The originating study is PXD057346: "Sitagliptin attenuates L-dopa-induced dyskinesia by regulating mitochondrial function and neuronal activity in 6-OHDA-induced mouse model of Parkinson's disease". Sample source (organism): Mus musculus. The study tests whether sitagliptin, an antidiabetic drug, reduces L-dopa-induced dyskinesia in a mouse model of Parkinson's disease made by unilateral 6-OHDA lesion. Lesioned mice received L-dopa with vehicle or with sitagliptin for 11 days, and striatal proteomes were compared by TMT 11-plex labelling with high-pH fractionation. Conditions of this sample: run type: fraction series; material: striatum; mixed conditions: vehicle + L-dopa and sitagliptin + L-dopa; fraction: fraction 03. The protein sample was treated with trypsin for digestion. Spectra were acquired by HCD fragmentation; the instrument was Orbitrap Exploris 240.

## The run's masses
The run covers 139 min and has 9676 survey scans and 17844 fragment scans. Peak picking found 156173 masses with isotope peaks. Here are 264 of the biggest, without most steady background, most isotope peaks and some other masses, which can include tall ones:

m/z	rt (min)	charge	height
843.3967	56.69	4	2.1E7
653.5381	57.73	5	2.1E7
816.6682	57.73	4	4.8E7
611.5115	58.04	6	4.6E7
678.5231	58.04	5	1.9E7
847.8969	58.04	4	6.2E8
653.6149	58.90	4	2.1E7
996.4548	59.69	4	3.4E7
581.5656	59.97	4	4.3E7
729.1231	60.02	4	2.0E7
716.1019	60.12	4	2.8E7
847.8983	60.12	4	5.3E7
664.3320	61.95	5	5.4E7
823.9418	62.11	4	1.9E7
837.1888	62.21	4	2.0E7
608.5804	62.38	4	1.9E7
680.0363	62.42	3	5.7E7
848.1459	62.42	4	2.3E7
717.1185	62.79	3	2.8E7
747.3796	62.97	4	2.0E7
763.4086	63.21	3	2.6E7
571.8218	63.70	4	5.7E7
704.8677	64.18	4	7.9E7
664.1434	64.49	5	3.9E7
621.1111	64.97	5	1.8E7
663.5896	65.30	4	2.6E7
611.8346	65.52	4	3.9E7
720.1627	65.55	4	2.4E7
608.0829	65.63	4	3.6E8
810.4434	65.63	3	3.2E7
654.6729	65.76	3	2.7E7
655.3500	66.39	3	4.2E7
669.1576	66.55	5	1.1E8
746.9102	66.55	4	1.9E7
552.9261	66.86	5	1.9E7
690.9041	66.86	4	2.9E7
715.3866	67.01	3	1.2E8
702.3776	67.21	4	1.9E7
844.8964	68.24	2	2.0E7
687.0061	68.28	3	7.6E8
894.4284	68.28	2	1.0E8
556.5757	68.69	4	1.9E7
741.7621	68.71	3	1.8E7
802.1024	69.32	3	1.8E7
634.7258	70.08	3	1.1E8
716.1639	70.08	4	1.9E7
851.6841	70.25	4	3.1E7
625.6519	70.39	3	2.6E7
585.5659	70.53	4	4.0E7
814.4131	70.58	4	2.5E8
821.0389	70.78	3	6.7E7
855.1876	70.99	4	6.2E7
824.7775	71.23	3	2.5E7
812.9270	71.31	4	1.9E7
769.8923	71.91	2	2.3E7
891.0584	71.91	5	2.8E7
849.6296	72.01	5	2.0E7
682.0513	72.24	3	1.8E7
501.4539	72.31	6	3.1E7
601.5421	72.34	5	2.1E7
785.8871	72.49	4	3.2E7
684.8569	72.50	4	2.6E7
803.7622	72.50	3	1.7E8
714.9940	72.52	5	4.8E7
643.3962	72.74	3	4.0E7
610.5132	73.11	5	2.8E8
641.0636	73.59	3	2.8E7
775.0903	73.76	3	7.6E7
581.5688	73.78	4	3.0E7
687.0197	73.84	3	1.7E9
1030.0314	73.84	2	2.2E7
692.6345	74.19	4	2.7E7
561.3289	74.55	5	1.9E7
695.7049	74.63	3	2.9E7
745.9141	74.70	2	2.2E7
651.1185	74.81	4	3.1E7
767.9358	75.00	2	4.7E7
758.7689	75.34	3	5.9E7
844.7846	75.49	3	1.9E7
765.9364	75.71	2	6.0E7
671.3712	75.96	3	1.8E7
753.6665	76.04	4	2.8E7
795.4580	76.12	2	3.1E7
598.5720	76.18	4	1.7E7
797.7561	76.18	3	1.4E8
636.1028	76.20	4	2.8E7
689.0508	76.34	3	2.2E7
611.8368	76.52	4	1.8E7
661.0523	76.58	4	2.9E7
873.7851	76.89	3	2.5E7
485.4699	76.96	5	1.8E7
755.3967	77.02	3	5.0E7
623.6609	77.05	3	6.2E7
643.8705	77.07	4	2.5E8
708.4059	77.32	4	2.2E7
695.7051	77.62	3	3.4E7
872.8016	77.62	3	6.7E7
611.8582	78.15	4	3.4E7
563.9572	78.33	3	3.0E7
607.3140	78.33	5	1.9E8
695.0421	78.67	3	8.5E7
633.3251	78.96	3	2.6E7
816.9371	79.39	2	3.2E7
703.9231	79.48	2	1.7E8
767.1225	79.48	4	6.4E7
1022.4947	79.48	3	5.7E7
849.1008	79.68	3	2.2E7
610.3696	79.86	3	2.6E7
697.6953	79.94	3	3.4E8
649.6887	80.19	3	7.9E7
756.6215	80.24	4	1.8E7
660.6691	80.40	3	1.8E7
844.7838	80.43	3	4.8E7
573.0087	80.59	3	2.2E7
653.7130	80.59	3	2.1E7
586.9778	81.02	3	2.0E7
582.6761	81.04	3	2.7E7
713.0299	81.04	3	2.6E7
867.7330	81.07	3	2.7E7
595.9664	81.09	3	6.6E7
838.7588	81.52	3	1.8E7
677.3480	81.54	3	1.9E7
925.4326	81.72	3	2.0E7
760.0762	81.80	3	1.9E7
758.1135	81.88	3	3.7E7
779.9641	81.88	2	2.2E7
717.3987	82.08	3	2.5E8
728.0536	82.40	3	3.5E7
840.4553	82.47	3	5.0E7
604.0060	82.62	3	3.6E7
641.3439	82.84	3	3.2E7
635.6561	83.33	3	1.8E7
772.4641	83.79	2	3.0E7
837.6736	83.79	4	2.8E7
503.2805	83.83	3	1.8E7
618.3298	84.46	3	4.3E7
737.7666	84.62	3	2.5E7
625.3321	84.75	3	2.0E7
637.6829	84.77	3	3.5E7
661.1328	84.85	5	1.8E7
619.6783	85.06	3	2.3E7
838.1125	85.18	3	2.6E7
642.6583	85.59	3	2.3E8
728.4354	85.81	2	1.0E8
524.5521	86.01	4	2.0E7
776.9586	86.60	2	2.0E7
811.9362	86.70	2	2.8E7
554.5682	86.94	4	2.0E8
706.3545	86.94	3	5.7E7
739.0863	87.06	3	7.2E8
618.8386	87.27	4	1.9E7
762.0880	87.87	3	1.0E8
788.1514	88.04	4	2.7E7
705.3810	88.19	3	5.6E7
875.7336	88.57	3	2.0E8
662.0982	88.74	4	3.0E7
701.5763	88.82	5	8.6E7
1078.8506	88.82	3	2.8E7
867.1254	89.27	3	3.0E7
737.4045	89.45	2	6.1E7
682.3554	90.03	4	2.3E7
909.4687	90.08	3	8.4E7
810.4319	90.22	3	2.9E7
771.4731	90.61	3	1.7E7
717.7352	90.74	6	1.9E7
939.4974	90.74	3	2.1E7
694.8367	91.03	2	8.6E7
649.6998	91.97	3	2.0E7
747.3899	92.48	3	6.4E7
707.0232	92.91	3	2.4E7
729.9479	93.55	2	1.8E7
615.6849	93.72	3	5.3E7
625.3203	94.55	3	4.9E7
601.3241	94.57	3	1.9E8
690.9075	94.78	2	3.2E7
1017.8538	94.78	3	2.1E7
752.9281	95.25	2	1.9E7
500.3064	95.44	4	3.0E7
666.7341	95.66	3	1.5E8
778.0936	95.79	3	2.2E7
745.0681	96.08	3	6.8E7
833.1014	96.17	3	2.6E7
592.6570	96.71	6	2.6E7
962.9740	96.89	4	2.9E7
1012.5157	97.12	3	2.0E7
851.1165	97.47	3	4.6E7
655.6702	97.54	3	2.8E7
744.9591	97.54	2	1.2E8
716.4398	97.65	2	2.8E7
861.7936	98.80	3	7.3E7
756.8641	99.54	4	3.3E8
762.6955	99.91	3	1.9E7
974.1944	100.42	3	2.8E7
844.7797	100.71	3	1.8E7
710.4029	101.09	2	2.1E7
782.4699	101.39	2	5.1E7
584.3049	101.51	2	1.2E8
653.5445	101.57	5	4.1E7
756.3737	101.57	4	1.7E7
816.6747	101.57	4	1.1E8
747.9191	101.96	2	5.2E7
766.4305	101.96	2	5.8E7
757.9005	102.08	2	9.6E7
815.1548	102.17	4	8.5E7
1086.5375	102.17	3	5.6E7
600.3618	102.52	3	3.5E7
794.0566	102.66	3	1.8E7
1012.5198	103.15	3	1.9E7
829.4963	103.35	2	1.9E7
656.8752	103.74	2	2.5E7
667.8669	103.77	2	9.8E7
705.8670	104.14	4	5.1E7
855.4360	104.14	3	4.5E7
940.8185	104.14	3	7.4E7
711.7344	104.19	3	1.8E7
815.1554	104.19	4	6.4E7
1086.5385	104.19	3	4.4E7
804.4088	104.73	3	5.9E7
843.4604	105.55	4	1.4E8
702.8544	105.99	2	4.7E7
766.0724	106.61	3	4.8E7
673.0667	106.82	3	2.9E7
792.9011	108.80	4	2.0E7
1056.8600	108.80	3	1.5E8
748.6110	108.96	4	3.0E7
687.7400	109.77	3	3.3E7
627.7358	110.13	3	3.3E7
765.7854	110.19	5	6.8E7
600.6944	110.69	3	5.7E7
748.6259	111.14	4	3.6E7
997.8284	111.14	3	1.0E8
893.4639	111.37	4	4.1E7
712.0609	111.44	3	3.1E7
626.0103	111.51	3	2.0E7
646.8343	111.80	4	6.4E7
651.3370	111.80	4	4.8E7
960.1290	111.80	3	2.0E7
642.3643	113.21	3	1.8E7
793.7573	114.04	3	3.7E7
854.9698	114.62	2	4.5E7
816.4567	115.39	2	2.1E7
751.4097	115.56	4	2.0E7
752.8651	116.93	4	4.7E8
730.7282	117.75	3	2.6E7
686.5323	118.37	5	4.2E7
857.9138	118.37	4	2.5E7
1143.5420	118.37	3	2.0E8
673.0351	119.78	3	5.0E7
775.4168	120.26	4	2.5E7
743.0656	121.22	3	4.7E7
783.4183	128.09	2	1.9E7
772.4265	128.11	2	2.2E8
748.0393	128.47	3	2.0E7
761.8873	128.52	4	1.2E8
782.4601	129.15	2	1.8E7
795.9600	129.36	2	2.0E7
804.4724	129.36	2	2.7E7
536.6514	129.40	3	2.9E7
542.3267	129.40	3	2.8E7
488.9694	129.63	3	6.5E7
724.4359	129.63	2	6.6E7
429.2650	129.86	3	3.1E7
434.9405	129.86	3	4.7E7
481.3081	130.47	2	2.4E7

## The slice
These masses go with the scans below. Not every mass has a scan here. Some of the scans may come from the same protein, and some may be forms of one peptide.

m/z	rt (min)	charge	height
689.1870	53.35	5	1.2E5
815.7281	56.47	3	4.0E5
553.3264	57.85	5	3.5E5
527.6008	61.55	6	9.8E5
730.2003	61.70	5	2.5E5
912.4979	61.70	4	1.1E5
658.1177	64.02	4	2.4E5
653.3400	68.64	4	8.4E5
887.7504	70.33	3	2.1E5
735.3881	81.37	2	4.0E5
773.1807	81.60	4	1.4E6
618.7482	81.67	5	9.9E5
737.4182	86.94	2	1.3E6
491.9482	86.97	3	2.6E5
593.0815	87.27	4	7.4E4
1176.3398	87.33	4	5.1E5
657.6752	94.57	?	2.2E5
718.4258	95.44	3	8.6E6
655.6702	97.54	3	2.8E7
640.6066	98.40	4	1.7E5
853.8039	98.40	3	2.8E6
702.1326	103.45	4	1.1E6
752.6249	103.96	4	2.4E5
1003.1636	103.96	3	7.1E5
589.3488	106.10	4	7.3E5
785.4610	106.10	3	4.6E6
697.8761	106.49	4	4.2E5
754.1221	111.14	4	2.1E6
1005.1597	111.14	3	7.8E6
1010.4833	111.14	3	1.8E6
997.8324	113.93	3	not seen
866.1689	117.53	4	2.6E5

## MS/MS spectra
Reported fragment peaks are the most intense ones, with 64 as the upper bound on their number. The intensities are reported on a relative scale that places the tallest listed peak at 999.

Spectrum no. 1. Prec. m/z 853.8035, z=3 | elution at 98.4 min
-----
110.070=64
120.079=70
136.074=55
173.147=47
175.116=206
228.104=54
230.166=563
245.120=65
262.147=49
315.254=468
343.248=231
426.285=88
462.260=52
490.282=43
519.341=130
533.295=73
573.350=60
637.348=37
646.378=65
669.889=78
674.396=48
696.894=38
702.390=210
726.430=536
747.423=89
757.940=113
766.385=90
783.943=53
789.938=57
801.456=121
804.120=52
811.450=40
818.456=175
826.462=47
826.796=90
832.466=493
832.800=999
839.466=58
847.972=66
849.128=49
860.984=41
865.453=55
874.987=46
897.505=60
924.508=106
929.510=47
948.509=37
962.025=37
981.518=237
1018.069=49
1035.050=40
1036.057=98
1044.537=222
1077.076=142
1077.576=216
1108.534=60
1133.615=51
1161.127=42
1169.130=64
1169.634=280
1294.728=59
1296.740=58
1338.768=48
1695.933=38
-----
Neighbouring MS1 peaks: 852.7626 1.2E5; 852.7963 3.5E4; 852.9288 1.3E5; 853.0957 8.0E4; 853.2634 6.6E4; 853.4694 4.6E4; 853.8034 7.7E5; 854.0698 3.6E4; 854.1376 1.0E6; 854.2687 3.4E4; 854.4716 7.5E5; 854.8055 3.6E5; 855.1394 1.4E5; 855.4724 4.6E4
Suggested sequence: (tmt)-IM(ox)FEVQDLK(tmt)YATLATVSR [99%]
Source protein: Cytoplasmic dynein 1 heavy chain 1 (Dync1h1, Q9JHU4)
Fragment annotation:
mz,ion
120.079,F immonium
136.074,Y immonium
175.116,y1
230.166,tag ion
245.120,y2-NH3
262.147,y2
315.254,a1
343.248,b1
426.285,b2-CH4SO
462.260,y4
490.282,b2
533.295,y5
573.350,b3-CH4SO
637.348,b3
646.378,y6
669.889,y10 2+
702.390,b4-CH4SO
726.430,y11 2+
747.423,y7
766.385,b4
783.943,y12 2+
789.938,b9 2+
801.456,b5-CH4SO
818.456,y8
832.466,precursor-CH4SO 3+
832.800,precursor-CH4SO 3+ isotope
839.466,y13-NH3 2+
847.972,y13 2+
865.453,b5
897.505,y14 2+
929.510,b6-CH4SO
948.509,b12-H2O 2+
962.025,y15 2+
981.518,y9
1044.537,b7-CH4SO
1108.534,b7
1338.768,y10

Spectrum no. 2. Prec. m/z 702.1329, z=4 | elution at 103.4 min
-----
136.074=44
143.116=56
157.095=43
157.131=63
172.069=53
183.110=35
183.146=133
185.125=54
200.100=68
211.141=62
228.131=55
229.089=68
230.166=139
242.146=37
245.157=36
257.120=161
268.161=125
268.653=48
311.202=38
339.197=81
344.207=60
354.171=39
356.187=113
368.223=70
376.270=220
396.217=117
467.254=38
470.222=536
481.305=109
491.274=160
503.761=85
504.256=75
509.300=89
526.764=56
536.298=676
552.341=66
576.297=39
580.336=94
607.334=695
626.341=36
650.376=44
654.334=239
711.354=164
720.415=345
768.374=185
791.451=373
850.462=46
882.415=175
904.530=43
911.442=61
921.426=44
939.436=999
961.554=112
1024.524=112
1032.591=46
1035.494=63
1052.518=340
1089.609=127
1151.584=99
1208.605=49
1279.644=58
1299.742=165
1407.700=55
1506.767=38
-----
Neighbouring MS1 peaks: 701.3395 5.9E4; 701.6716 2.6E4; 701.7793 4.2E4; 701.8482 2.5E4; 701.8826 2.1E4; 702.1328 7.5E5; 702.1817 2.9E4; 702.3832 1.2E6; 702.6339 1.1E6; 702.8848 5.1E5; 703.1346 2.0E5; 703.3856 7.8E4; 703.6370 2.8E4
Suggested sequence: (tmt)-NFYGGNGIVGAQVPLGAGIALAC(cam)K(tmt) [99%]
Source protein: Pyruvate dehydrogenase E1 component subunit alpha, somatic form, mitochondrial (Pdha1, P35486)
Fragment annotation:
mz,ion
136.074,Y immonium
157.095,VG internal
157.131,IA-CO internal
172.069,GN internal
183.146,PL-CO internal
185.125,IA internal
200.100,AQ internal
211.141,PL internal
228.131,QV internal
229.089,GGN internal
230.166,tag ion
242.146,LGA internal
257.120,GAQ internal
268.161,PLG internal
268.653,y2 2+
339.197,PLGA internal
344.207,b1
356.187,VGAQ internal
376.270,y1
396.217,AQVP internal
491.274,b2
509.300,PLGAGI internal
536.298,y2
607.334,y3
626.341,a3
650.376,y11 2+
654.334,b3
711.354,b4
720.415,y4
768.374,b5
791.451,y5
882.415,b6
904.530,y6
911.442,a7
921.426,b7-H2O
939.436,b7
961.554,y7
1024.524,a8
1032.591,y8
1035.494,b8-NH3
1052.518,b8
1089.609,y9
1151.584,b9
1208.605,b10
1279.644,b11
1299.742,y11
1407.700,b12
1506.767,b13

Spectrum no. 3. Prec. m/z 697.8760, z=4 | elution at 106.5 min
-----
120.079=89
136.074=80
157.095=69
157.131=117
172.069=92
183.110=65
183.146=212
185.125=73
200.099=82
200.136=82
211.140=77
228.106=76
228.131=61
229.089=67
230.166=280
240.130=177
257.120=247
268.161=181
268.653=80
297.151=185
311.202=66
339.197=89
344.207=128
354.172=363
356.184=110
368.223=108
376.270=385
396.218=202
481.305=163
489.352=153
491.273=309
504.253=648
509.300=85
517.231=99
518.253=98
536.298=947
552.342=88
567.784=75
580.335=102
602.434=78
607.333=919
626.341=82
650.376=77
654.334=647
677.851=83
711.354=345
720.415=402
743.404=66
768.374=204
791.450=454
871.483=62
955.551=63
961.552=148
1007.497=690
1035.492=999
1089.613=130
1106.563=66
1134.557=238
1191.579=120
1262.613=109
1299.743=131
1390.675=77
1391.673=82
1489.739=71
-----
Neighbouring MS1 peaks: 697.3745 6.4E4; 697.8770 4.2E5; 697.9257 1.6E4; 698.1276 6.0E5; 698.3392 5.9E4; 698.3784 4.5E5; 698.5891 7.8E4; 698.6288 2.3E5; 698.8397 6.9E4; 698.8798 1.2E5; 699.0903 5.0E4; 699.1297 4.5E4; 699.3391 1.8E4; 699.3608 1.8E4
Relative to scan 2, this peptide measures about 17.03 Da lighter. The peaks in common include scan 2's y2 2+, y3, y4, y5, y7, y9, y11 and y11 2+. Moved by the same mass: scan 2's b8 to 1035.492, b9 to 1134.557, b10 to 1191.579, b11 to 1262.613, b12 to 1390.675.
Suggested sequence: (tmt)-NFYGGN(-nh3)GIVGAQVPLGAGIALAC(cam)K(tmt) [70%]
Source protein: Pyruvate dehydrogenase E1 component subunit alpha, somatic form, mitochondrial (Pdha1, P35486), if the peptide is right
Fragment annotation:
mz,ion
120.079,F immonium
136.074,Y immonium
157.095,VG internal
157.131,IA-CO internal
183.146,PL-CO internal
185.125,IA internal
200.099,AQ internal
200.136,QV-CO internal
211.140,PL internal
228.131,QV internal
230.166,tag ion
257.120,GAQ internal
268.161,PLG internal
268.653,y2 2+
339.197,PLGA internal
344.207,b1
356.184,VGAQ internal
376.270,y1
396.218,AQVP internal
491.273,b2
509.300,PLGAGI internal
536.298,y2
607.333,y3
626.341,a3
650.376,y11 2+
654.334,b3
711.354,b4
720.415,y4
768.374,b5
791.450,y5
961.552,y7
1007.497,a8
1035.492,b8
1089.613,y9
1106.563,a9
1134.557,b9
1191.579,b10
1262.613,b11
1299.743,y11
1390.675,b12
1391.673,b12 isotope
1489.739,b13

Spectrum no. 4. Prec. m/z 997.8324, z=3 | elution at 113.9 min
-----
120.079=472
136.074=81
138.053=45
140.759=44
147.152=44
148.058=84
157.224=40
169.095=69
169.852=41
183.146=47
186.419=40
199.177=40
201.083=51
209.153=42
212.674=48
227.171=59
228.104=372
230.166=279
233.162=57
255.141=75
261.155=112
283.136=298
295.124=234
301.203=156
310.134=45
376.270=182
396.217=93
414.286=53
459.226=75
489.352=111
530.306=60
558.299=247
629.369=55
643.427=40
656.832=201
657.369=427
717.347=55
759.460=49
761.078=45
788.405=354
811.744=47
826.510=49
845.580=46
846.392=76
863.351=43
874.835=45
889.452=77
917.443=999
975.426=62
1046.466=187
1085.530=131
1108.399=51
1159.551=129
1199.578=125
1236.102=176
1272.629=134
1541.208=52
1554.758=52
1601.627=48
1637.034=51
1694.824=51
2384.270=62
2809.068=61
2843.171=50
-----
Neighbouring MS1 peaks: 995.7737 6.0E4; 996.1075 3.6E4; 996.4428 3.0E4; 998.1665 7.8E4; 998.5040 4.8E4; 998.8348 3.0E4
Suggested sequence: (tmt)-AAGEVMEPANLLAEEK(tmt)DEDLLFE [90%]
Source protein: V-type proton ATPase subunit D (Atp6v1d, P57746)
Fragment annotation:
mz,ion
120.079,F immonium
148.058,y1
169.095,PA internal
199.177,LL-CO internal
201.083,AE internal
227.171,LL internal
230.166,tag ion
233.162,LF-CO internal
261.155,LF internal
283.136,PAN internal
295.124,y2
301.203,b1
396.217,PANL internal
530.306,a4
558.299,b4
629.369,a5
657.369,b5
717.347,K(tmt)DED internal
788.405,b6
889.452,a7
917.443,b7
1085.530,b9
1159.551,y18-NH3 2+
1199.578,b10
1236.102,b19 2+

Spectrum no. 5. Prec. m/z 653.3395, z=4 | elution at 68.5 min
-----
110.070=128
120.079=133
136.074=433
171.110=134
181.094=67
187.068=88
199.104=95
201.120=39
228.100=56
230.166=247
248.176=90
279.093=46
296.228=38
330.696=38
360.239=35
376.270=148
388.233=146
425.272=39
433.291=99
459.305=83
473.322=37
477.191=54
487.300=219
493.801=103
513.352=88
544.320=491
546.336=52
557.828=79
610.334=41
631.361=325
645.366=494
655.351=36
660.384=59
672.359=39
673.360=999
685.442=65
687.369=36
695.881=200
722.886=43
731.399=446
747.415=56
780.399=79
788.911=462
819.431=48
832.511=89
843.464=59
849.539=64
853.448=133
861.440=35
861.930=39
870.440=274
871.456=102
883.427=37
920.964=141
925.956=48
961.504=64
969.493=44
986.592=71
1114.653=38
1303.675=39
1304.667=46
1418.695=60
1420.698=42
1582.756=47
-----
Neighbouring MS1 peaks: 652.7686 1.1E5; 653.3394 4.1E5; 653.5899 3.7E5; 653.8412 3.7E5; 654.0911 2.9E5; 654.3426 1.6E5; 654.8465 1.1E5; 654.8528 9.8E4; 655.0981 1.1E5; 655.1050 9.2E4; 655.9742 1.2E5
Suggested sequence: (tmt)-GTVGEPTYDAEFQHFLRGK(tmt) [99%]
Source protein: Cytoplasmic dynein 1 heavy chain 1 (Dync1h1, Q9JHU4)
Fragment annotation:
mz,ion
110.070,H immonium
120.079,F immonium
136.074,Y immonium
171.110,PT-CO internal
181.094,PT-H2O internal
187.068,GE internal
199.104,PT internal
201.120,TV internal
230.166,tag ion
279.093,YD internal
360.239,a2
376.270,y1
388.233,b2
425.272,y5 2+
433.291,y2
459.305,a3
477.191,PTYD internal
487.300,b3
493.801,y6 2+
544.320,b4
557.828,y7 2+
631.361,y8 2+
645.366,a5
655.351,b5-H2O
673.360,b5
685.442,y4-NH3
687.369,y9-NH3 2+
695.881,y9 2+
722.886,y10-NH3 2+
731.399,y10 2+
780.399,y11-NH3 2+
788.911,y11 2+
832.511,y5-NH3
843.464,a7
849.539,y5
853.448,b7-H2O
861.440,y12-H2O 2+
861.930,y12-NH3 2+
870.440,y12 2+
871.456,b7
920.964,y13 2+
969.493,y14 2+
986.592,y6
1114.653,y7

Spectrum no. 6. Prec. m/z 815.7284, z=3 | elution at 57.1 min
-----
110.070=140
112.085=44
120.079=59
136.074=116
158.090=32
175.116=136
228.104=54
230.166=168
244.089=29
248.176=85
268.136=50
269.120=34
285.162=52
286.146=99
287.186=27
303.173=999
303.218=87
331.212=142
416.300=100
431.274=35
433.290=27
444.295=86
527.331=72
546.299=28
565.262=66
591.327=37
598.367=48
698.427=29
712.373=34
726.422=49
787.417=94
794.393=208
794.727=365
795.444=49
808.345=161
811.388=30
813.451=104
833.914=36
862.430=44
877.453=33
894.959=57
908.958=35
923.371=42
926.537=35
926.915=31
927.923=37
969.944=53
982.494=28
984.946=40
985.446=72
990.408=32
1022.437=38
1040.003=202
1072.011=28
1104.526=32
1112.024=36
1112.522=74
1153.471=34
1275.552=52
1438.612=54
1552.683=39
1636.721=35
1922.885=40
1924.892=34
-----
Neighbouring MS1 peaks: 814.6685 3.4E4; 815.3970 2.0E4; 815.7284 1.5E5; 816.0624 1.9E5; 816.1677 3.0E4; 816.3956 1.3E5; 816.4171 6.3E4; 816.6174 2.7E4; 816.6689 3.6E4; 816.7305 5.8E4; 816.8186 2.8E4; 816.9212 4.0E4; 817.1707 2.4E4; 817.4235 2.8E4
Suggested sequence: (tmt)-TLM(ox)AQSIYGGRVDNEFDQR [99%]
Source protein: Cytoplasmic dynein 1 heavy chain 1 (Dync1h1, Q9JHU4)
Fragment annotation:
mz,ion
112.085,R-NH3 immonium
120.079,F immonium
136.074,Y immonium
158.090,y1-NH3
175.116,y1
230.166,tag ion
244.089,NE internal
285.162,y2-H2O
286.146,y2-NH3
303.173,y2
303.218,a1
331.212,b1
416.300,a2
444.295,b2
527.331,b3-CH4SO
565.262,y4
591.327,b3
598.367,b4-CH4SO
712.373,b11 2+
726.422,b5-CH4SO
794.393,precursor-CH4SO 3+
794.727,precursor-CH4SO 3+ isotope
808.345,y6
813.451,b6-CH4SO
877.453,b6
923.371,y7
926.537,b7-CH4SO
927.923,y16 2+
1022.437,y8
1072.011,b17 2+
1275.552,y11-NH3
1438.612,y12-NH3

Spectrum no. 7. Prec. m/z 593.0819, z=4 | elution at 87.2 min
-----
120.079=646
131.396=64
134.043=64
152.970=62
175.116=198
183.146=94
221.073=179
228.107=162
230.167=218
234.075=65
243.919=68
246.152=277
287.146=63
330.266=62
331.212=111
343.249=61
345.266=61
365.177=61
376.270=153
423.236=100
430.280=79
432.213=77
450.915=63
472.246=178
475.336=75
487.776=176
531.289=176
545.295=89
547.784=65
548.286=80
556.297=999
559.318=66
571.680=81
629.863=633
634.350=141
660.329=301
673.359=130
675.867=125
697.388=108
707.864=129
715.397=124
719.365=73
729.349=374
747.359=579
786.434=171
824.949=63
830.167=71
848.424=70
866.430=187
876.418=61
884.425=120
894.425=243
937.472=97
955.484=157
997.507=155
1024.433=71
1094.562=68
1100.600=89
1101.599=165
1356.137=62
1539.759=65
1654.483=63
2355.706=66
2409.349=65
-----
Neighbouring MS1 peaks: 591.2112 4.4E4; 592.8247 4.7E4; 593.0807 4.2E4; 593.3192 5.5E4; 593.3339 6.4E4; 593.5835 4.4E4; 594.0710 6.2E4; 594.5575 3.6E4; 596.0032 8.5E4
Suggested sequence: (tmt)-TVENIK(tmt)DPLFRFFER [90%]
Source protein: Cytoplasmic dynein 1 heavy chain 1 (Dync1h1, Q9JHU4)
Fragment annotation:
mz,ion
120.079,F immonium
175.116,y1
230.167,tag ion
331.212,b1
430.280,b2
547.784,y8-NH3 2+
548.286,y8-NH3 2+ isotope
556.297,y8 2+
559.318,b3
629.863,b7 2+
673.359,b4
786.434,b5
884.425,y6-NH3
997.507,y7-NH3
1094.562,y8-NH3

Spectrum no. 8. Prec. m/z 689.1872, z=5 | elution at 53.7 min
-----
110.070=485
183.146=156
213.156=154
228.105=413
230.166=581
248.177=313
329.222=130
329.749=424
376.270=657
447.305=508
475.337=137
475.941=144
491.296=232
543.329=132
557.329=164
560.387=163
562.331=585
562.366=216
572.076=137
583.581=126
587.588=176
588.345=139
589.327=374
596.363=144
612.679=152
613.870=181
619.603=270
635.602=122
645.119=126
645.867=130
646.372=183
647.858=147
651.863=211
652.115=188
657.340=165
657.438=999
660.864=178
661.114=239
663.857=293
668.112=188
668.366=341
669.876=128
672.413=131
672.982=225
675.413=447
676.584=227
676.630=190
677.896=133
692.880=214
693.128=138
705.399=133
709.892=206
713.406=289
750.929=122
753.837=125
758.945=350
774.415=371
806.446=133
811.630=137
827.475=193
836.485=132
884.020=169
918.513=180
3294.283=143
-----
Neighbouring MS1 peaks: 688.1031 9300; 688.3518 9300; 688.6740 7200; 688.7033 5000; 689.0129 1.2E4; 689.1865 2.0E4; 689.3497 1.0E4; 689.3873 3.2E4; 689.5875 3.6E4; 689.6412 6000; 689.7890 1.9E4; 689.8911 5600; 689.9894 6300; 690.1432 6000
Suggested sequence: (tmt)-K(tmt)VM(ox)SQEIQEQLHK(tmt)QQEVIADK(tmt) [99%]
Source protein: Cytoplasmic dynein 1 heavy chain 1 (Dync1h1, Q9JHU4)
Fragment annotation:
mz,ion
110.070,H immonium
230.166,tag ion
376.270,y1
491.296,y2
562.331,y3
589.327,b6 2+
645.867,b7 2+
646.372,b7 2+ isotope
675.413,y4
709.892,b8 2+
758.945,y9 2+
774.415,b9 2+
827.475,y10 2+
884.020,y11 2+

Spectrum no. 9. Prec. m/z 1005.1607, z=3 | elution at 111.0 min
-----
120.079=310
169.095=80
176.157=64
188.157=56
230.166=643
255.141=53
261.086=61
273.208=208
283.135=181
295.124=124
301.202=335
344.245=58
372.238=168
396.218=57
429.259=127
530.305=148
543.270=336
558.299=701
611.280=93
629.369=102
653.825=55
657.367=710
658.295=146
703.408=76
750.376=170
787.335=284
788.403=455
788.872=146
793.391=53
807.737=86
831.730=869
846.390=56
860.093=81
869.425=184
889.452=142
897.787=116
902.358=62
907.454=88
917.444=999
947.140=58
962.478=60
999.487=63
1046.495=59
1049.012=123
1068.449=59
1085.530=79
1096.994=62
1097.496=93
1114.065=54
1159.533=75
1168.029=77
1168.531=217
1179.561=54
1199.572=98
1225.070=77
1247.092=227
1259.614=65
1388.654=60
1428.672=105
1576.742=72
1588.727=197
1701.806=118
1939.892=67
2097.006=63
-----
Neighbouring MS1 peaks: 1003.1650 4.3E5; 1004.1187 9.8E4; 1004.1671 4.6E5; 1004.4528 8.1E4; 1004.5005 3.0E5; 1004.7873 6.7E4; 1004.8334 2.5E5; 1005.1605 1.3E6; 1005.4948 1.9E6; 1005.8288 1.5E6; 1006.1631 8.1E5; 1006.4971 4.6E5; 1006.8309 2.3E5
Against scan 4, this peptide measures about 21.98 Da heavier. Recurring here: that scan's b1, b4, b5, b6, b7, b9, b10 and y2. Moved by the same mass, divided by the ion's charge: that scan's b19 2+ to 1247.092.
Suggested sequence: (tmt)-AAGEVMEPANLLAEEK(tmt)DEDLLFE with a sodium ion in place of a proton (+21.982 Da) (unlocalised) [90%]
Source protein: V-type proton ATPase subunit D (Atp6v1d, P57746)
Fragment annotation:
mz,ion
120.079,F immonium
169.095,PA internal
230.166,tag ion
261.086,ME internal
273.208,a1
283.135,PAN internal
295.124,y2
301.202,b1
344.245,a2
372.238,b2
396.218,PANL internal
429.259,b3
530.305,a4
558.299,b4
629.369,a5
657.367,b5
658.295,y5
787.335,y6
788.403,b6
889.452,a7
902.358,y7
917.444,b7
999.487,precursor-NH3 3+
1049.012,y16 2+
1085.530,b9
1114.065,b17 2+
1199.572,b10
1247.092,b19 2+
1259.614,y8
1388.654,y9
1588.727,y11
1701.806,y12
2097.006,y16

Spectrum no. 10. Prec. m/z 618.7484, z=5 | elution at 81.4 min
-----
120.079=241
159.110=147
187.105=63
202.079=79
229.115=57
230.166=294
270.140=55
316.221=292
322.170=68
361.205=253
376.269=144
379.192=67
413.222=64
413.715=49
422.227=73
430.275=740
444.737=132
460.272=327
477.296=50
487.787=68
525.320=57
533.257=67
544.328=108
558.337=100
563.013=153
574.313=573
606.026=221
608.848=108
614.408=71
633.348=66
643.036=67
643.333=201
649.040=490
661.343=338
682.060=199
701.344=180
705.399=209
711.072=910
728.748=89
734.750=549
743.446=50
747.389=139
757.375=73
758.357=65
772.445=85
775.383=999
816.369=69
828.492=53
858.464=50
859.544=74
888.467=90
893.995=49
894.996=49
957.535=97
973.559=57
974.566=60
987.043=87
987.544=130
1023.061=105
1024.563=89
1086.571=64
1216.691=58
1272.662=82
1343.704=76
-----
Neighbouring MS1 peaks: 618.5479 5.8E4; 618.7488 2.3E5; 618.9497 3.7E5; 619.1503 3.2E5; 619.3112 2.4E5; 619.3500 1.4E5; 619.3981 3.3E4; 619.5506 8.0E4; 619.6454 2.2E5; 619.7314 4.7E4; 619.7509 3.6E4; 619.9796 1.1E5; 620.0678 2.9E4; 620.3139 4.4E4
Suggested sequence: (tmt)-MVNSNLASVEELK(tmt)EIDVEVRK(tmt) [99%]
Source protein: Pyruvate dehydrogenase E1 component subunit alpha, somatic form, mitochondrial (Pdha1, P35486)
Fragment annotation:
mz,ion
159.110,SV-CO internal
187.105,SV internal
202.079,NS internal
229.115,VE internal
230.166,tag ion
316.221,y3 2+
361.205,b1
376.269,y1
430.275,y5 2+
460.272,b2
487.787,y6 2+
525.320,y9 3+
544.328,y7 2+
563.013,y10 3+
574.313,b3
606.026,y11 3+
608.848,y8 2+
614.408,y3-NH3
633.348,a4
643.333,b4-H2O
649.040,y12 3+
661.343,b4
682.060,y13 3+
711.072,y14 3+
734.750,y15 3+
743.446,y4-NH3
747.389,a5
757.375,b5-H2O
758.357,b5-NH3
772.445,y16 3+
775.383,b5
859.544,y5
888.467,b6
957.535,y6-NH3
974.566,y6
1216.691,y8

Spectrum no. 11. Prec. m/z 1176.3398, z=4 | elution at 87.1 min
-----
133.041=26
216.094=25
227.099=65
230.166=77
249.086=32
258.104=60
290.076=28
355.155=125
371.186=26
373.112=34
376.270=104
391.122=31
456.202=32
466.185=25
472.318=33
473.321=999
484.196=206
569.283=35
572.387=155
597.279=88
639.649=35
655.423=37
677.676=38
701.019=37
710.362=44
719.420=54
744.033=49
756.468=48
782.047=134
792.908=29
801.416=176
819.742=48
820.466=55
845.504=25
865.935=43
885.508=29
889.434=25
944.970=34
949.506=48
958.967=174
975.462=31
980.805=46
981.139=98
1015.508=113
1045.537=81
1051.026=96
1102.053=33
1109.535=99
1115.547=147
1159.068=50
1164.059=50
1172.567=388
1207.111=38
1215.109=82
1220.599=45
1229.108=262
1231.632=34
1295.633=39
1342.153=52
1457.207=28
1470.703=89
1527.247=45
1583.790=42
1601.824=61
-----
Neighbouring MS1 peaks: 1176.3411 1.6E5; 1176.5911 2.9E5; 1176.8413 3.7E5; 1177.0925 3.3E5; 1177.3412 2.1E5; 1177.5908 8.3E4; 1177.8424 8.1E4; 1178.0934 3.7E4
Suggested sequence: (tmt)-EK(tmt)EERGEAVDEGEIAENLPEQEILIQSVC(cam)ETM(ox)VPK(tmt) [99%]
Source protein: Cytoplasmic dynein 1 heavy chain 1 (Dync1h1, Q9JHU4)
Fragment annotation:
mz,ion
133.041,C(cam) immonium
216.094,QS internal
227.099,PE internal
230.166,tag ion
249.086,TM(ox) internal
258.104,EQ internal
290.076,C(cam)E internal
355.155,PEQ internal
371.186,QEI internal
373.112,C(cam)ET-H2O internal
376.270,y1
391.122,C(cam)ET internal
473.321,y2
484.196,PEQE internal
572.387,y3
597.279,PEQEI internal
639.649,b13 3+
655.423,y4-CH4SO
701.019,b15 3+
710.362,PEQEIL internal
719.420,y4
744.033,b16 3+
756.468,y5-CH4SO
782.047,b17 3+
792.908,b10-NH3 2+
801.416,b10 2+
819.742,b18 3+
820.466,y5
845.504,b3
865.935,b11 2+
885.508,y6-CH4SO
949.506,y6
958.967,b13 2+
980.805,b22 3+
981.139,b22 3+ isotope
1015.508,b14 2+
1045.537,y7-CH4SO
1051.026,b15 2+
1109.535,y7
1115.547,b16 2+
1164.059,b17-NH3 2+
1172.567,b17 2+
1220.599,b18-NH3 2+
1229.108,b18 2+
1231.632,y9-CH4SO
1295.633,y9
1342.153,b20 2+
1470.703,b22 2+
1527.247,b23 2+
1583.790,b24 2+
1601.824,b10

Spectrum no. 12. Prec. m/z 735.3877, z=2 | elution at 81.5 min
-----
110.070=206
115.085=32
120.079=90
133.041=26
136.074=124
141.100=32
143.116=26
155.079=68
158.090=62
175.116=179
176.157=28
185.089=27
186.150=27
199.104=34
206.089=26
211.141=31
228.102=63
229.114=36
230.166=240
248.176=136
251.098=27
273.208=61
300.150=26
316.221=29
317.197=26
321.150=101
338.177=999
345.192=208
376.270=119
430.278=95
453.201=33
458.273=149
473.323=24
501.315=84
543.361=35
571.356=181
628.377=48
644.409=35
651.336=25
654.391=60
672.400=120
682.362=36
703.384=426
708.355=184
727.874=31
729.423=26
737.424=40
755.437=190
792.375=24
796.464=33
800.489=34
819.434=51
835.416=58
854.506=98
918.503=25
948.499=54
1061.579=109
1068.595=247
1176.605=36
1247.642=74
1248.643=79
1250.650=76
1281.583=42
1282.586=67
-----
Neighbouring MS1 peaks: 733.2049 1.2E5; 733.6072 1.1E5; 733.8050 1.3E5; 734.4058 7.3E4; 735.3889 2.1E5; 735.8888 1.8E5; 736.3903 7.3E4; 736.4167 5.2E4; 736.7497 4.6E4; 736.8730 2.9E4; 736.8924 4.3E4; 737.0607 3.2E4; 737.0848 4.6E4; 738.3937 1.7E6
Suggested sequence: (tmt)-DLLTM(ox)VVDYR [99%]
Source protein: Astrocytic phosphoprotein PEA-15 (Pea15, Q62048)
Fragment annotation:
mz,ion
136.074,Y immonium
158.090,y1-NH3
175.116,y1
230.166,tag ion
317.197,a1
321.150,y2-NH3
338.177,y2
345.192,b1
430.278,a2
453.201,y3
458.273,b2
543.361,a3
571.356,b3
644.409,a4
651.336,y5
654.391,b4-H2O
672.400,b4
703.384,precursor-CH4SO 2+
755.437,b5-CH4SO
819.434,b5
835.416,y7-CH4SO
854.506,b6-CH4SO
918.503,b6
948.499,y8-CH4SO
1061.579,y9-CH4SO
1068.595,b8-CH4SO

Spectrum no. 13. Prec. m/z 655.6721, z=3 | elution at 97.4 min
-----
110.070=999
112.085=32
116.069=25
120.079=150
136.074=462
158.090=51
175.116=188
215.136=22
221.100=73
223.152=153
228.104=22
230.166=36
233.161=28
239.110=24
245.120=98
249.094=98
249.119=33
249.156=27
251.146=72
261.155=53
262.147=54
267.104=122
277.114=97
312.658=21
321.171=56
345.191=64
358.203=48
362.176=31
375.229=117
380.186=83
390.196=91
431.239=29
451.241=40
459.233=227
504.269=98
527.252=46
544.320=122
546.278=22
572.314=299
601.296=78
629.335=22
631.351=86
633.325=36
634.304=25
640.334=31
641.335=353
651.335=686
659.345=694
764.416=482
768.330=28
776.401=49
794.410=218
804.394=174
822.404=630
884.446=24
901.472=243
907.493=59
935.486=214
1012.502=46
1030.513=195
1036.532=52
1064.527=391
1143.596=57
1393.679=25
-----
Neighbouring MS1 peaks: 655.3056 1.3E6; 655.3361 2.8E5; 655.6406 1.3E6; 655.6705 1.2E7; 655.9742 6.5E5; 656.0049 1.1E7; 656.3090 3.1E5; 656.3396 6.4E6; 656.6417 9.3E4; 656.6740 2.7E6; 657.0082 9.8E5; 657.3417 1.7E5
Suggested sequence: (tmt)-DNLSYIEHIFEISR [99%]
Source protein: Astrocytic phosphoprotein PEA-15 (Pea15, Q62048)
Fragment annotation:
mz,ion
110.070,H immonium
112.085,R-NH3 immonium
120.079,F immonium
136.074,Y immonium
158.090,y1-NH3
175.116,y1
223.152,HI-CO internal
230.166,tag ion
233.161,IF-CO internal
239.110,EH-CO internal
245.120,y2-NH3
249.094,EH-H2O internal
249.119,FE-CO internal
251.146,HI internal
261.155,IF internal
262.147,y2
267.104,EH internal
277.114,FE internal
345.191,b1
358.203,y3-NH3
362.176,IEH-H2O internal
375.229,y3
380.186,IEH internal
390.196,IFE internal
431.239,a2
451.241,y7 2+
459.233,b2
504.269,y4
527.252,EHIF internal
544.320,a3
572.314,b3
601.296,b8 2+
631.351,a4
633.325,y5-H2O
634.304,y5-NH3
641.335,b4-H2O
651.335,y5
659.345,b4
764.416,y6
794.410,a5
804.394,b5-H2O
822.404,b5
884.446,y7-NH3
901.472,y7
907.493,a6
935.486,b6
1012.502,y8-H2O
1030.513,y8
1036.532,a7
1064.527,b7
1143.596,y9
1393.679,y11

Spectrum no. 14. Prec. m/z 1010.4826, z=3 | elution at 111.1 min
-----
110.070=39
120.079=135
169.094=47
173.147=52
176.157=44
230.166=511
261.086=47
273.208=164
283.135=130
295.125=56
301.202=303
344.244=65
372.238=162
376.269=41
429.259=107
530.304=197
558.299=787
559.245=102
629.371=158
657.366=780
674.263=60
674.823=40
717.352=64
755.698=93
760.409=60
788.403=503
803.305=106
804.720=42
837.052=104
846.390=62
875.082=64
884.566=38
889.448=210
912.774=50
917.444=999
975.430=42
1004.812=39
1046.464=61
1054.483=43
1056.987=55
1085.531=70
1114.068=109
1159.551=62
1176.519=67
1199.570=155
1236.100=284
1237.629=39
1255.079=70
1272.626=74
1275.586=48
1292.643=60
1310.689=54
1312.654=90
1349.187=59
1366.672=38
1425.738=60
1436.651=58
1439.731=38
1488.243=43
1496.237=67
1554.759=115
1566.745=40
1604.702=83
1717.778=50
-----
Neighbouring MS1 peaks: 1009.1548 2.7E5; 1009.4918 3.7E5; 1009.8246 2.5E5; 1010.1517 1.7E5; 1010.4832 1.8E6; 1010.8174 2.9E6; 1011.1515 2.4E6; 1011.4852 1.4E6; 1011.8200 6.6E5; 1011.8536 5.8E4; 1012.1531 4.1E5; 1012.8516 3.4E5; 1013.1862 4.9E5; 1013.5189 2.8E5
Relative to scan 4, this peptide measures about 37.95 Da heavier. The peaks in common include scan 4's b1, b4, b5, b6, b7, b9, b10 and b19 2+.
Suggested sequence: (tmt)-AAGEVMEPANLLAEEK(tmt)DEDLLFE + a calcium ion in place of two protons (+37.947 Da) (site open) [90%]
Source protein: V-type proton ATPase subunit D (Atp6v1d, P57746)
Fragment annotation:
mz,ion
120.079,F immonium
169.094,PA internal
230.166,tag ion
261.086,ME internal
273.208,a1
283.135,PAN internal
301.202,b1
344.244,a2
372.238,b2
429.259,b3
530.304,a4
558.299,b4
629.371,a5
657.366,b5
674.263,y5
717.352,K(tmt)DED internal
760.409,a6
788.403,b6
803.305,y6
889.448,a7
917.444,b7
1004.812,precursor-NH3 3+
1056.987,y16 2+
1085.531,b9
1114.068,b17 2+
1199.570,b10
1236.100,b19 2+
1275.586,y8
1292.643,b20 2+
1312.654,b11
1349.187,b21 2+
1425.738,b12
1604.702,y11
1717.778,y12

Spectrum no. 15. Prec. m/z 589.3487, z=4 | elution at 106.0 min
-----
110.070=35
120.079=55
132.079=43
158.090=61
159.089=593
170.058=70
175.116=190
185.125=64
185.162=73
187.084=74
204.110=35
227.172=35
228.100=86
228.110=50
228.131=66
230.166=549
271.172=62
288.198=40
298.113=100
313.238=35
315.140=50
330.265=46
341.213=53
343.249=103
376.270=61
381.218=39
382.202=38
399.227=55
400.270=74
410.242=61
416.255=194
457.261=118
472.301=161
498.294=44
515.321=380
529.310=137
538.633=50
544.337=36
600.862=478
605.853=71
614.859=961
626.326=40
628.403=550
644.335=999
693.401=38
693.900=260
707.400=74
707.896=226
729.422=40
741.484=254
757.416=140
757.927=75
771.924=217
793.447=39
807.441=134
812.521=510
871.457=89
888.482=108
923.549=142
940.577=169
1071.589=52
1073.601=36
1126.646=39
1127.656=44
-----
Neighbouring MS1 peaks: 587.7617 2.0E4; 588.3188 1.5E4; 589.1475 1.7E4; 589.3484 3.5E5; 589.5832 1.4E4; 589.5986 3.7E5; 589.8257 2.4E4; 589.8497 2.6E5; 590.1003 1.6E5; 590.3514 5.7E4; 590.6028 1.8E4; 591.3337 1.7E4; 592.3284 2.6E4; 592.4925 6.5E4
Suggested sequence: (tmt)-LGEDLNK(tmt)WQALLVQIR [99%]
Source protein: Cytoplasmic dynein 1 heavy chain 1 (Dync1h1, Q9JHU4)
Fragment annotation:
mz,ion
158.090,y1-NH3
159.089,W immonium
175.116,y1
185.125,AL internal
227.172,LL internal
228.131,LN internal
230.166,tag ion
271.172,y2-NH3
288.198,y2
315.140,WQ internal
341.213,LVQ internal
343.249,b1
399.227,y3-NH3
400.270,b2
416.255,y3
472.301,NK(tmt) internal
498.294,y4-NH3
515.321,y4
529.310,b3
544.337,K(tmt)W internal
605.853,b7-H2O 2+
614.859,b7 2+
626.326,b4-H2O
628.403,y5
644.335,b4
707.896,b8 2+
729.422,a5
741.484,y6
757.416,b5
771.924,b9 2+
807.441,b10 2+
812.521,y7
871.457,b6
923.549,y8-NH3
940.577,y8
1126.646,y9
1127.656,y9 isotope

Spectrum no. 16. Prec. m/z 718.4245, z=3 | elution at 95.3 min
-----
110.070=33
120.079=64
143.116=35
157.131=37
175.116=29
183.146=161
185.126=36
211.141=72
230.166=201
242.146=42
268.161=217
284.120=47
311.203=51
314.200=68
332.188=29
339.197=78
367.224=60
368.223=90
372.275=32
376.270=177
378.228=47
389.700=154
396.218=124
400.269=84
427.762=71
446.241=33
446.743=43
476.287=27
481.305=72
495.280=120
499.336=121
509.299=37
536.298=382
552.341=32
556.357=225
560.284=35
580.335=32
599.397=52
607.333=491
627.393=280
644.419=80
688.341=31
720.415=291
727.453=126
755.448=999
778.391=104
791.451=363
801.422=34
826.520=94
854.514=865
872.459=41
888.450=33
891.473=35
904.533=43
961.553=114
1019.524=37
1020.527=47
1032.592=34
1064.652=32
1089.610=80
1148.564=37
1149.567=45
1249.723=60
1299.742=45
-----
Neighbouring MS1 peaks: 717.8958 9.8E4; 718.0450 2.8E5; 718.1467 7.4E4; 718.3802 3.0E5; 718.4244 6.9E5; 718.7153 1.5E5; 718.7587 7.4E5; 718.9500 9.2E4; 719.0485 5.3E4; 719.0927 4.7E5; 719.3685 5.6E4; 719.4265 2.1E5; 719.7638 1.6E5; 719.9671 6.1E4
Relative to scan 2, the neutral mass is about 652.25 Da lighter. Recurring here: that scan's y3, y4, y5, y6, y7, y8, y9 and y11. Moved by the same mass: scan 2's b8 to 400.269 (b2 here), b9 to 499.336 (b3 here), b10 to 556.357 (b4 here), b11 to 627.393 (b5 here), b12 to 755.448 (b6 here).
Suggested sequence: (tmt)-GIVGAQVPLGAGIALAC(cam)K(tmt) [99%]
Source protein: Pyruvate dehydrogenase E1 component subunit alpha, somatic form, mitochondrial (Pdha1, P35486)
Fragment annotation:
mz,ion
157.131,IA-CO internal
183.146,PL-CO internal
185.126,IA internal
211.141,PL internal
230.166,tag ion
242.146,LGA internal
268.161,PLG internal
339.197,PLGA internal
372.275,a2
376.270,y1
396.218,AQVP internal
400.269,b2
499.336,b3
509.299,PLGAGI internal
536.298,y2
556.357,b4
599.397,a5
607.333,y3
627.393,b5
720.415,y4
727.453,a6
755.448,b6
791.451,y5
826.520,a7
854.514,b7
904.533,y6
961.553,y7
1032.592,y8
1064.652,b9
1089.610,y9
1249.723,b12
1299.742,y11

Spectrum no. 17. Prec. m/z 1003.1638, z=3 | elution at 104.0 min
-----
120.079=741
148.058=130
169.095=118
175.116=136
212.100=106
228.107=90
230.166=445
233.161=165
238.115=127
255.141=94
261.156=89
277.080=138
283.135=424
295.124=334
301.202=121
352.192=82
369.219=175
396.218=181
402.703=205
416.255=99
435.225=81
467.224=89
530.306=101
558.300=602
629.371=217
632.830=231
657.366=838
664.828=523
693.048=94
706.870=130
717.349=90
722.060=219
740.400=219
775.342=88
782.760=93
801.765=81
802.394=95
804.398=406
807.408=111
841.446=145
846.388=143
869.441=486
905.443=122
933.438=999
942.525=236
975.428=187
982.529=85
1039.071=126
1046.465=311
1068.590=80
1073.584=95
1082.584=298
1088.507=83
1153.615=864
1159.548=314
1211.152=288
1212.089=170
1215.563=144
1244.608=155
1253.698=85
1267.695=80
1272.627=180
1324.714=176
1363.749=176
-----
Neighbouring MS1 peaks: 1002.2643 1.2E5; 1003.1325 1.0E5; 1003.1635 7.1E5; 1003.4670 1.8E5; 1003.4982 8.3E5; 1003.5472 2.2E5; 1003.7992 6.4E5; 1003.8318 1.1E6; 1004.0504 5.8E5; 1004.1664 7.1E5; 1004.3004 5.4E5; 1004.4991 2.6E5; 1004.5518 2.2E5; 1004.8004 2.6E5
Compared with scan 4, the neutral mass is about 15.99 Da heavier. Shared peaks include scan 4's b1, b4, b5, y1 and y2. Moved by the same mass: that scan's b6 to 804.398, b7 to 933.438, b10 to 1215.563.
Suggested sequence: (tmt)-AAGEVM(ox)EPANLLAEEK(tmt)DEDLLFE [90%]
Source protein: V-type proton ATPase subunit D (Atp6v1d, P57746)
Fragment annotation:
mz,ion
120.079,F immonium
148.058,y1
230.166,tag ion
283.135,PAN internal
295.124,y2
301.202,b1
396.218,PANL internal
530.306,a4
558.300,b4
629.371,a5
657.366,b5
717.349,K(tmt)DED internal
740.400,b6-CH4SO
804.398,b6
869.441,b7-CH4SO
905.443,a7
933.438,b7
1215.563,b10

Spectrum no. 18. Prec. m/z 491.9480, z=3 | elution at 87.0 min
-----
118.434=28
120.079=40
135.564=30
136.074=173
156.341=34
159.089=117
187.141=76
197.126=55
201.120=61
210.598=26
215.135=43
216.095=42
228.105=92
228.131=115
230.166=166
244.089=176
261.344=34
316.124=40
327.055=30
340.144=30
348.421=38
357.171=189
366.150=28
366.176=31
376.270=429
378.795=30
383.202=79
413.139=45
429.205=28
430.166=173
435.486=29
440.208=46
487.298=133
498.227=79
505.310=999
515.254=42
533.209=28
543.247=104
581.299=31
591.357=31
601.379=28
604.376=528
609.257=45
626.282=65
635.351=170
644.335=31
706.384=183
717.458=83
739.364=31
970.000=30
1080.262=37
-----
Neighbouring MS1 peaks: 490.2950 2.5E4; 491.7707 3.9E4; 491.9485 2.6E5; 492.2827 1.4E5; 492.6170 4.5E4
Suggested sequence: INEWLTLVEK(tmt) [99%]
Source protein: Cytoplasmic dynein 1 heavy chain 1 (Dync1h1, Q9JHU4)
Fragment annotation:
mz,ion
159.089,W immonium
187.141,LT-CO internal
197.126,LT-H2O internal
215.135,LT internal
216.095,NE-CO internal
228.131,b2
230.166,tag ion
244.089,NE internal
316.124,EW internal
340.144,b3-NH3
357.171,b3
376.270,y1
429.205,EWL internal
430.166,NEW internal
487.298,y2-H2O
505.310,y2
515.254,a4
543.247,b4
604.376,y3
717.458,y4
739.364,b6-H2O

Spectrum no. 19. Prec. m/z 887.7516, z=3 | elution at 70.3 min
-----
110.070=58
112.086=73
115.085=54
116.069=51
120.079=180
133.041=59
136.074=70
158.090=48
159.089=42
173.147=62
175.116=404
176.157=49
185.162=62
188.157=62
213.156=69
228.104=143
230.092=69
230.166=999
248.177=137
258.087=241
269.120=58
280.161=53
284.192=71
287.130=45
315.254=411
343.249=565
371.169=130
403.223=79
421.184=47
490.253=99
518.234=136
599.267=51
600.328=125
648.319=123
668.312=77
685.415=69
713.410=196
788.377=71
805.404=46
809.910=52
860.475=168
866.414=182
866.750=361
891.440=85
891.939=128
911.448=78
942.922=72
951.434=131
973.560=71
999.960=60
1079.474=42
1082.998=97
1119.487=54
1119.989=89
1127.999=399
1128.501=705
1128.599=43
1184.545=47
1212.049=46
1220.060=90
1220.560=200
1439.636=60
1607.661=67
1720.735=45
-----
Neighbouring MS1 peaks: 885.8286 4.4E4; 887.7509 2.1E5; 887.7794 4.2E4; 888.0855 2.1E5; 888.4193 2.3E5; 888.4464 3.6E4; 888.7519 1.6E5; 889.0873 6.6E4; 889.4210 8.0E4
Suggested sequence: (tmt)-LPC(cam)IFIC(cam)ENNRYGM(ox)GTSVER [90%]
Source protein: Pyruvate dehydrogenase E1 component subunit alpha, somatic form, mitochondrial (Pdha1, P35486)
Fragment annotation:
mz,ion
112.086,R-NH3 immonium
120.079,F immonium
133.041,C(cam) immonium
136.074,Y immonium
158.090,y1-NH3
175.116,y1
230.166,tag ion
287.130,y2-NH3
315.254,a1
343.249,b1
371.169,PC(cam)I internal
403.223,y3
421.184,C(cam)IF internal
490.253,y4
518.234,PC(cam)IF internal
600.328,b3
648.319,y6
685.415,a4
713.410,b4
788.377,y8-CH4SO
860.475,b5
866.414,precursor-CH4SO 3+
866.750,precursor-CH4SO 3+ isotope
951.434,y9-CH4SO
973.560,b6

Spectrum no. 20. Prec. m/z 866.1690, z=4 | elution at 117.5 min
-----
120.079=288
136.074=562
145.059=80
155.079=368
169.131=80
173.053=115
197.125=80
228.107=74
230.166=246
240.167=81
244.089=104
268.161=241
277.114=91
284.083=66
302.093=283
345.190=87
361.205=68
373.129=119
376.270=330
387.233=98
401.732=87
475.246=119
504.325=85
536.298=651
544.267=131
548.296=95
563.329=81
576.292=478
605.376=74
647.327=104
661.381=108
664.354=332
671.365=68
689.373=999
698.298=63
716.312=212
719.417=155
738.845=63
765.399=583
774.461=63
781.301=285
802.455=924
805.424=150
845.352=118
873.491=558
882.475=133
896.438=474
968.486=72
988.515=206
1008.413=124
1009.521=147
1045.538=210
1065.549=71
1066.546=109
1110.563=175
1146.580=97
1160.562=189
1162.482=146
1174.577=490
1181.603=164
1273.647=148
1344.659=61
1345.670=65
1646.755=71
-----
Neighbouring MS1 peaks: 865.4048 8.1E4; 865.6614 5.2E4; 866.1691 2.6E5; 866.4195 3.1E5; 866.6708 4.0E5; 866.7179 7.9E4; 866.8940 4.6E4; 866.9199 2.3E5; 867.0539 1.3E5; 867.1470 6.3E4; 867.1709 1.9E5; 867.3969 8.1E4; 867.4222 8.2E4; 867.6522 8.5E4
Suggested sequence: (tmt)-MNTLLAN(deam)GEVPGLFEGDEYATLMTQC(cam)K(tmt) [99%]
Source protein: Cytoplasmic dynein 1 heavy chain 1 (Dync1h1, Q9JHU4)
Fragment annotation:
mz,ion
120.079,F immonium
136.074,Y immonium
145.059,N(deam)G-CO internal
155.079,PG internal
169.131,VP-CO internal
173.053,N(deam)G internal
197.125,VP internal
230.166,tag ion
244.089,AN(deam)G internal
268.161,PGL internal
277.114,FE internal
284.083,N(deam)GE-H2O internal
302.093,N(deam)GE internal
361.205,b1
373.129,AN(deam)GE internal
376.270,y1
475.246,b2
536.298,y2
544.267,PGLFE internal
548.296,a3
576.292,b3
647.327,y3-NH3
661.381,a4
664.354,y3
671.365,b4-H2O
689.373,b4
765.399,y4
774.461,a5
802.455,b5
873.491,b6
896.438,y5
988.515,b7
1009.521,y6
1045.538,b8
1110.563,y7
1146.580,a9
1174.577,b9
1181.603,y8
1273.647,b10
1344.659,y9
1345.670,y9 isotope

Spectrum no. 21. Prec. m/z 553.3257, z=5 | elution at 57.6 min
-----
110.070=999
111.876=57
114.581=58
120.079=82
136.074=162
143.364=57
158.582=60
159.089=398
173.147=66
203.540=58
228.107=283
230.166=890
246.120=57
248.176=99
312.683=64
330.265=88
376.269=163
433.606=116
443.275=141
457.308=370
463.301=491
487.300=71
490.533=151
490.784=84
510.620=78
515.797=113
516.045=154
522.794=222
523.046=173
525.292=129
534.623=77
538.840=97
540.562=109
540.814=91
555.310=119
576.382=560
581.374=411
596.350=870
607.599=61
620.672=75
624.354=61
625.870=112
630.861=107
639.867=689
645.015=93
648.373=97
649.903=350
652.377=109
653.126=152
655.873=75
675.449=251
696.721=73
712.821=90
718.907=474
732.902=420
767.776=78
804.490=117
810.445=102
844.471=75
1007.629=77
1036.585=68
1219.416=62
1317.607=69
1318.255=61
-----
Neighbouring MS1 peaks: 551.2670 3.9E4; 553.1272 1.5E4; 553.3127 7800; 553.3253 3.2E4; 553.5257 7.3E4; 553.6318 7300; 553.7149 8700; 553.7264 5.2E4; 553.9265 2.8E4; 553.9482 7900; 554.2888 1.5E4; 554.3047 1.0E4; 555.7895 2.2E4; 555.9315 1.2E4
Suggested sequence: (tmt)-VNLK(tmt)YDSWHK(tmt)EVLSK(tmt) [99%]
Source protein: Cytoplasmic dynein 1 heavy chain 1 (Dync1h1, Q9JHU4)
Fragment annotation:
mz,ion
110.070,H immonium
136.074,Y immonium
159.089,W immonium
230.166,tag ion
376.269,y1
433.606,y7 3+
443.275,b2
457.308,b4 2+
463.301,y2
487.300,K(tmt)E internal
534.623,b9 3+
538.840,b5 2+
576.382,y3
581.374,y6 2+
596.350,b6 2+
624.354,HK(tmt)E internal
630.861,b7-H2O 2+
639.867,b7 2+
649.903,y7 2+
675.449,y4
696.721,b11 3+
732.902,b8 2+
804.490,y5

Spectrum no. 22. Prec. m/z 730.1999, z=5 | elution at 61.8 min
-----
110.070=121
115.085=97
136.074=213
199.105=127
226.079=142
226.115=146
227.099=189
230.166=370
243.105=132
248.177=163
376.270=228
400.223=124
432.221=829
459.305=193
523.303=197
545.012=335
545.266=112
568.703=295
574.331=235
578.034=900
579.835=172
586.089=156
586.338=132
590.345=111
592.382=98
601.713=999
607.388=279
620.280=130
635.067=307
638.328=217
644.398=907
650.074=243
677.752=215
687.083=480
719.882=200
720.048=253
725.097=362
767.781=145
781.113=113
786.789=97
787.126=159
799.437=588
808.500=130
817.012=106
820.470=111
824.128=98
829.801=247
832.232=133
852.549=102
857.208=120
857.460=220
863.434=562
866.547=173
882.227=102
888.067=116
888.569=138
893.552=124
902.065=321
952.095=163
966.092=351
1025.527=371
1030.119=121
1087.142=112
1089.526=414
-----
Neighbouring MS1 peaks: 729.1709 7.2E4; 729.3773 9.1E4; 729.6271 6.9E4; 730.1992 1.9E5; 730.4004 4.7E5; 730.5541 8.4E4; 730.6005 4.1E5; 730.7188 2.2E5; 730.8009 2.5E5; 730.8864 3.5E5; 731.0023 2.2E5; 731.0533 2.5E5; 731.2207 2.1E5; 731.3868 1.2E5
Suggested sequence: (tmt)-AVIVRVLRPQVTAVAQQNQGEAPEPQDM(ox)K(tmt) [99%]
Source protein: Cytoplasmic dynein 1 heavy chain 1 (Dync1h1, Q9JHU4)
Fragment annotation:
mz,ion
199.105,PE-CO internal
226.115,PQ internal
227.099,PE internal
230.166,tag ion
243.105,QN internal
376.270,y1
400.223,y5-CH4SO 2+
432.221,y5 2+
459.305,y2-CH4SO
523.303,y2
545.012,b13 3+
545.266,y7 2+
574.331,y3-CH4SO
578.034,b14 3+
601.713,b15 3+
638.328,y3
644.398,b16 3+
687.083,b17 3+
725.097,b18 3+
767.781,b19 3+
786.789,b20 3+
787.126,b20 3+ isotope
799.437,y5-CH4SO
808.500,b13-NH3 2+
817.012,b13 2+
829.801,b21 3+
863.434,y5
866.547,b14 2+
893.552,b15-NH3 2+
902.065,b15 2+
966.092,b16 2+
1025.527,y7-CH4SO
1030.119,b17 2+
1087.142,b18 2+
1089.526,y7

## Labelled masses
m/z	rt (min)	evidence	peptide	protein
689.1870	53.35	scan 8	(tmt)-K(tmt)VM(ox)SQEIQEQLHK(tmt)QQEVIADK(tmt)	Dync1h1
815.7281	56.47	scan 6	(tmt)-TLM(ox)AQSIYGGRVDNEFDQR	Dync1h1
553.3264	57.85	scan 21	(tmt)-VNLK(tmt)YDSWHK(tmt)EVLSK(tmt)	Dync1h1
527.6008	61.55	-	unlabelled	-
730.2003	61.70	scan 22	(tmt)-AVIVRVLRPQVTAVAQQNQGEAPEPQDM(ox)K(tmt)	Dync1h1
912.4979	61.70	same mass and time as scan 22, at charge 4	(tmt)-AVIVRVLRPQVTAVAQQNQGEAPEPQDM(ox)K(tmt)	Dync1h1
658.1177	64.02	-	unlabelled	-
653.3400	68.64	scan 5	(tmt)-GTVGEPTYDAEFQHFLRGK(tmt)	Dync1h1
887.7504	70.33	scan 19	(tmt)-LPC(cam)IFIC(cam)ENNRYGM(ox)GTSVER	Pdha1
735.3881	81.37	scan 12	(tmt)-DLLTM(ox)VVDYR	Pea15
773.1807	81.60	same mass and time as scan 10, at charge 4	(tmt)-MVNSNLASVEELK(tmt)EIDVEVRK(tmt)	Pdha1
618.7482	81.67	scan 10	(tmt)-MVNSNLASVEELK(tmt)EIDVEVRK(tmt)	Pdha1
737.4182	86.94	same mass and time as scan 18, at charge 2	INEWLTLVEK(tmt)	Dync1h1
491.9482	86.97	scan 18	INEWLTLVEK(tmt)	Dync1h1
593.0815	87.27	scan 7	(tmt)-TVENIK(tmt)DPLFRFFER	Dync1h1
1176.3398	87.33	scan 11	(tmt)-EK(tmt)EERGEAVDEGEIAENLPEQEILIQSVC(cam)ETM(ox)VPK(tmt)	Dync1h1
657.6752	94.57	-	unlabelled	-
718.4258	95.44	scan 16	(tmt)-GIVGAQVPLGAGIALAC(cam)K(tmt)	Pdha1
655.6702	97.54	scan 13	(tmt)-DNLSYIEHIFEISR	Pea15
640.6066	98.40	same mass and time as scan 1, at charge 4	(tmt)-IM(ox)FEVQDLK(tmt)YATLATVSR	Dync1h1
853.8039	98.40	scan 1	(tmt)-IM(ox)FEVQDLK(tmt)YATLATVSR	Dync1h1
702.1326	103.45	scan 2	(tmt)-NFYGGNGIVGAQVPLGAGIALAC(cam)K(tmt)	Pdha1
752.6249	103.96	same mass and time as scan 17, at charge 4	(tmt)-AAGEVM(ox)EPANLLAEEK(tmt)DEDLLFE	Atp6v1d
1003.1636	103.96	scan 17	(tmt)-AAGEVM(ox)EPANLLAEEK(tmt)DEDLLFE	Atp6v1d
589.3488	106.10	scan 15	(tmt)-LGEDLNK(tmt)WQALLVQIR	Dync1h1
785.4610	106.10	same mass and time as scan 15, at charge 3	(tmt)-LGEDLNK(tmt)WQALLVQIR	Dync1h1
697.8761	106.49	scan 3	(tmt)-NFYGGN(-nh3)GIVGAQVPLGAGIALAC(cam)K(tmt) (uncertain)	Pdha1, if the peptide is right
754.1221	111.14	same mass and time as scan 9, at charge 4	(tmt)-AAGEVMEPANLLAEEK(tmt)DEDLLFE and a sodium ion in place of a proton (+21.982 Da), position not fixed by the fragments	Atp6v1d
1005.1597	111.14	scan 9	(tmt)-AAGEVMEPANLLAEEK(tmt)DEDLLFE, carrying a sodium ion in place of a proton (+21.982 Da) at an undetermined site	Atp6v1d
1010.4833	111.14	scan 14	(tmt)-AAGEVMEPANLLAEEK(tmt)DEDLLFE + a calcium ion in place of two protons (+37.947 Da) (site open)	Atp6v1d
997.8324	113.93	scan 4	(tmt)-AAGEVMEPANLLAEEK(tmt)DEDLLFE	Atp6v1d
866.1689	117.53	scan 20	(tmt)-MNTLLAN(deam)GEVPGLFEGDEYATLMTQC(cam)K(tmt)	Dync1h1

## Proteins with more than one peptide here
- Scans 1, 5, 6, 7, 8, 11, 15, 18, 20, 21 and 22: 11 peptides of Cytoplasmic dynein 1 heavy chain 1 (Dync1h1, Q9JHU4). These scans cover residues 476-504, 1070-1085, 1114-1128, 1696-1705, 2112-2146, 2339-2356, 3006-3032, 3252-3272, 3892-3910, 4243-4261 and 4399-4413 of its 4644 residues.
- Scans 2, 10, 16 and 19: 4 peptides of Pyruvate dehydrogenase E1 component subunit alpha, somatic form, mitochondrial (Pdha1, P35486). These scans cover residues 159-182, 216-235 and 324-344 of its 390 residues. Scan 3 may belong here too.
- Scans 12 and 13: 2 peptides of Astrocytic phosphoprotein PEA-15 (Pea15, Q62048). These scans cover residues 58-71 and 74-83 of its 130 residues.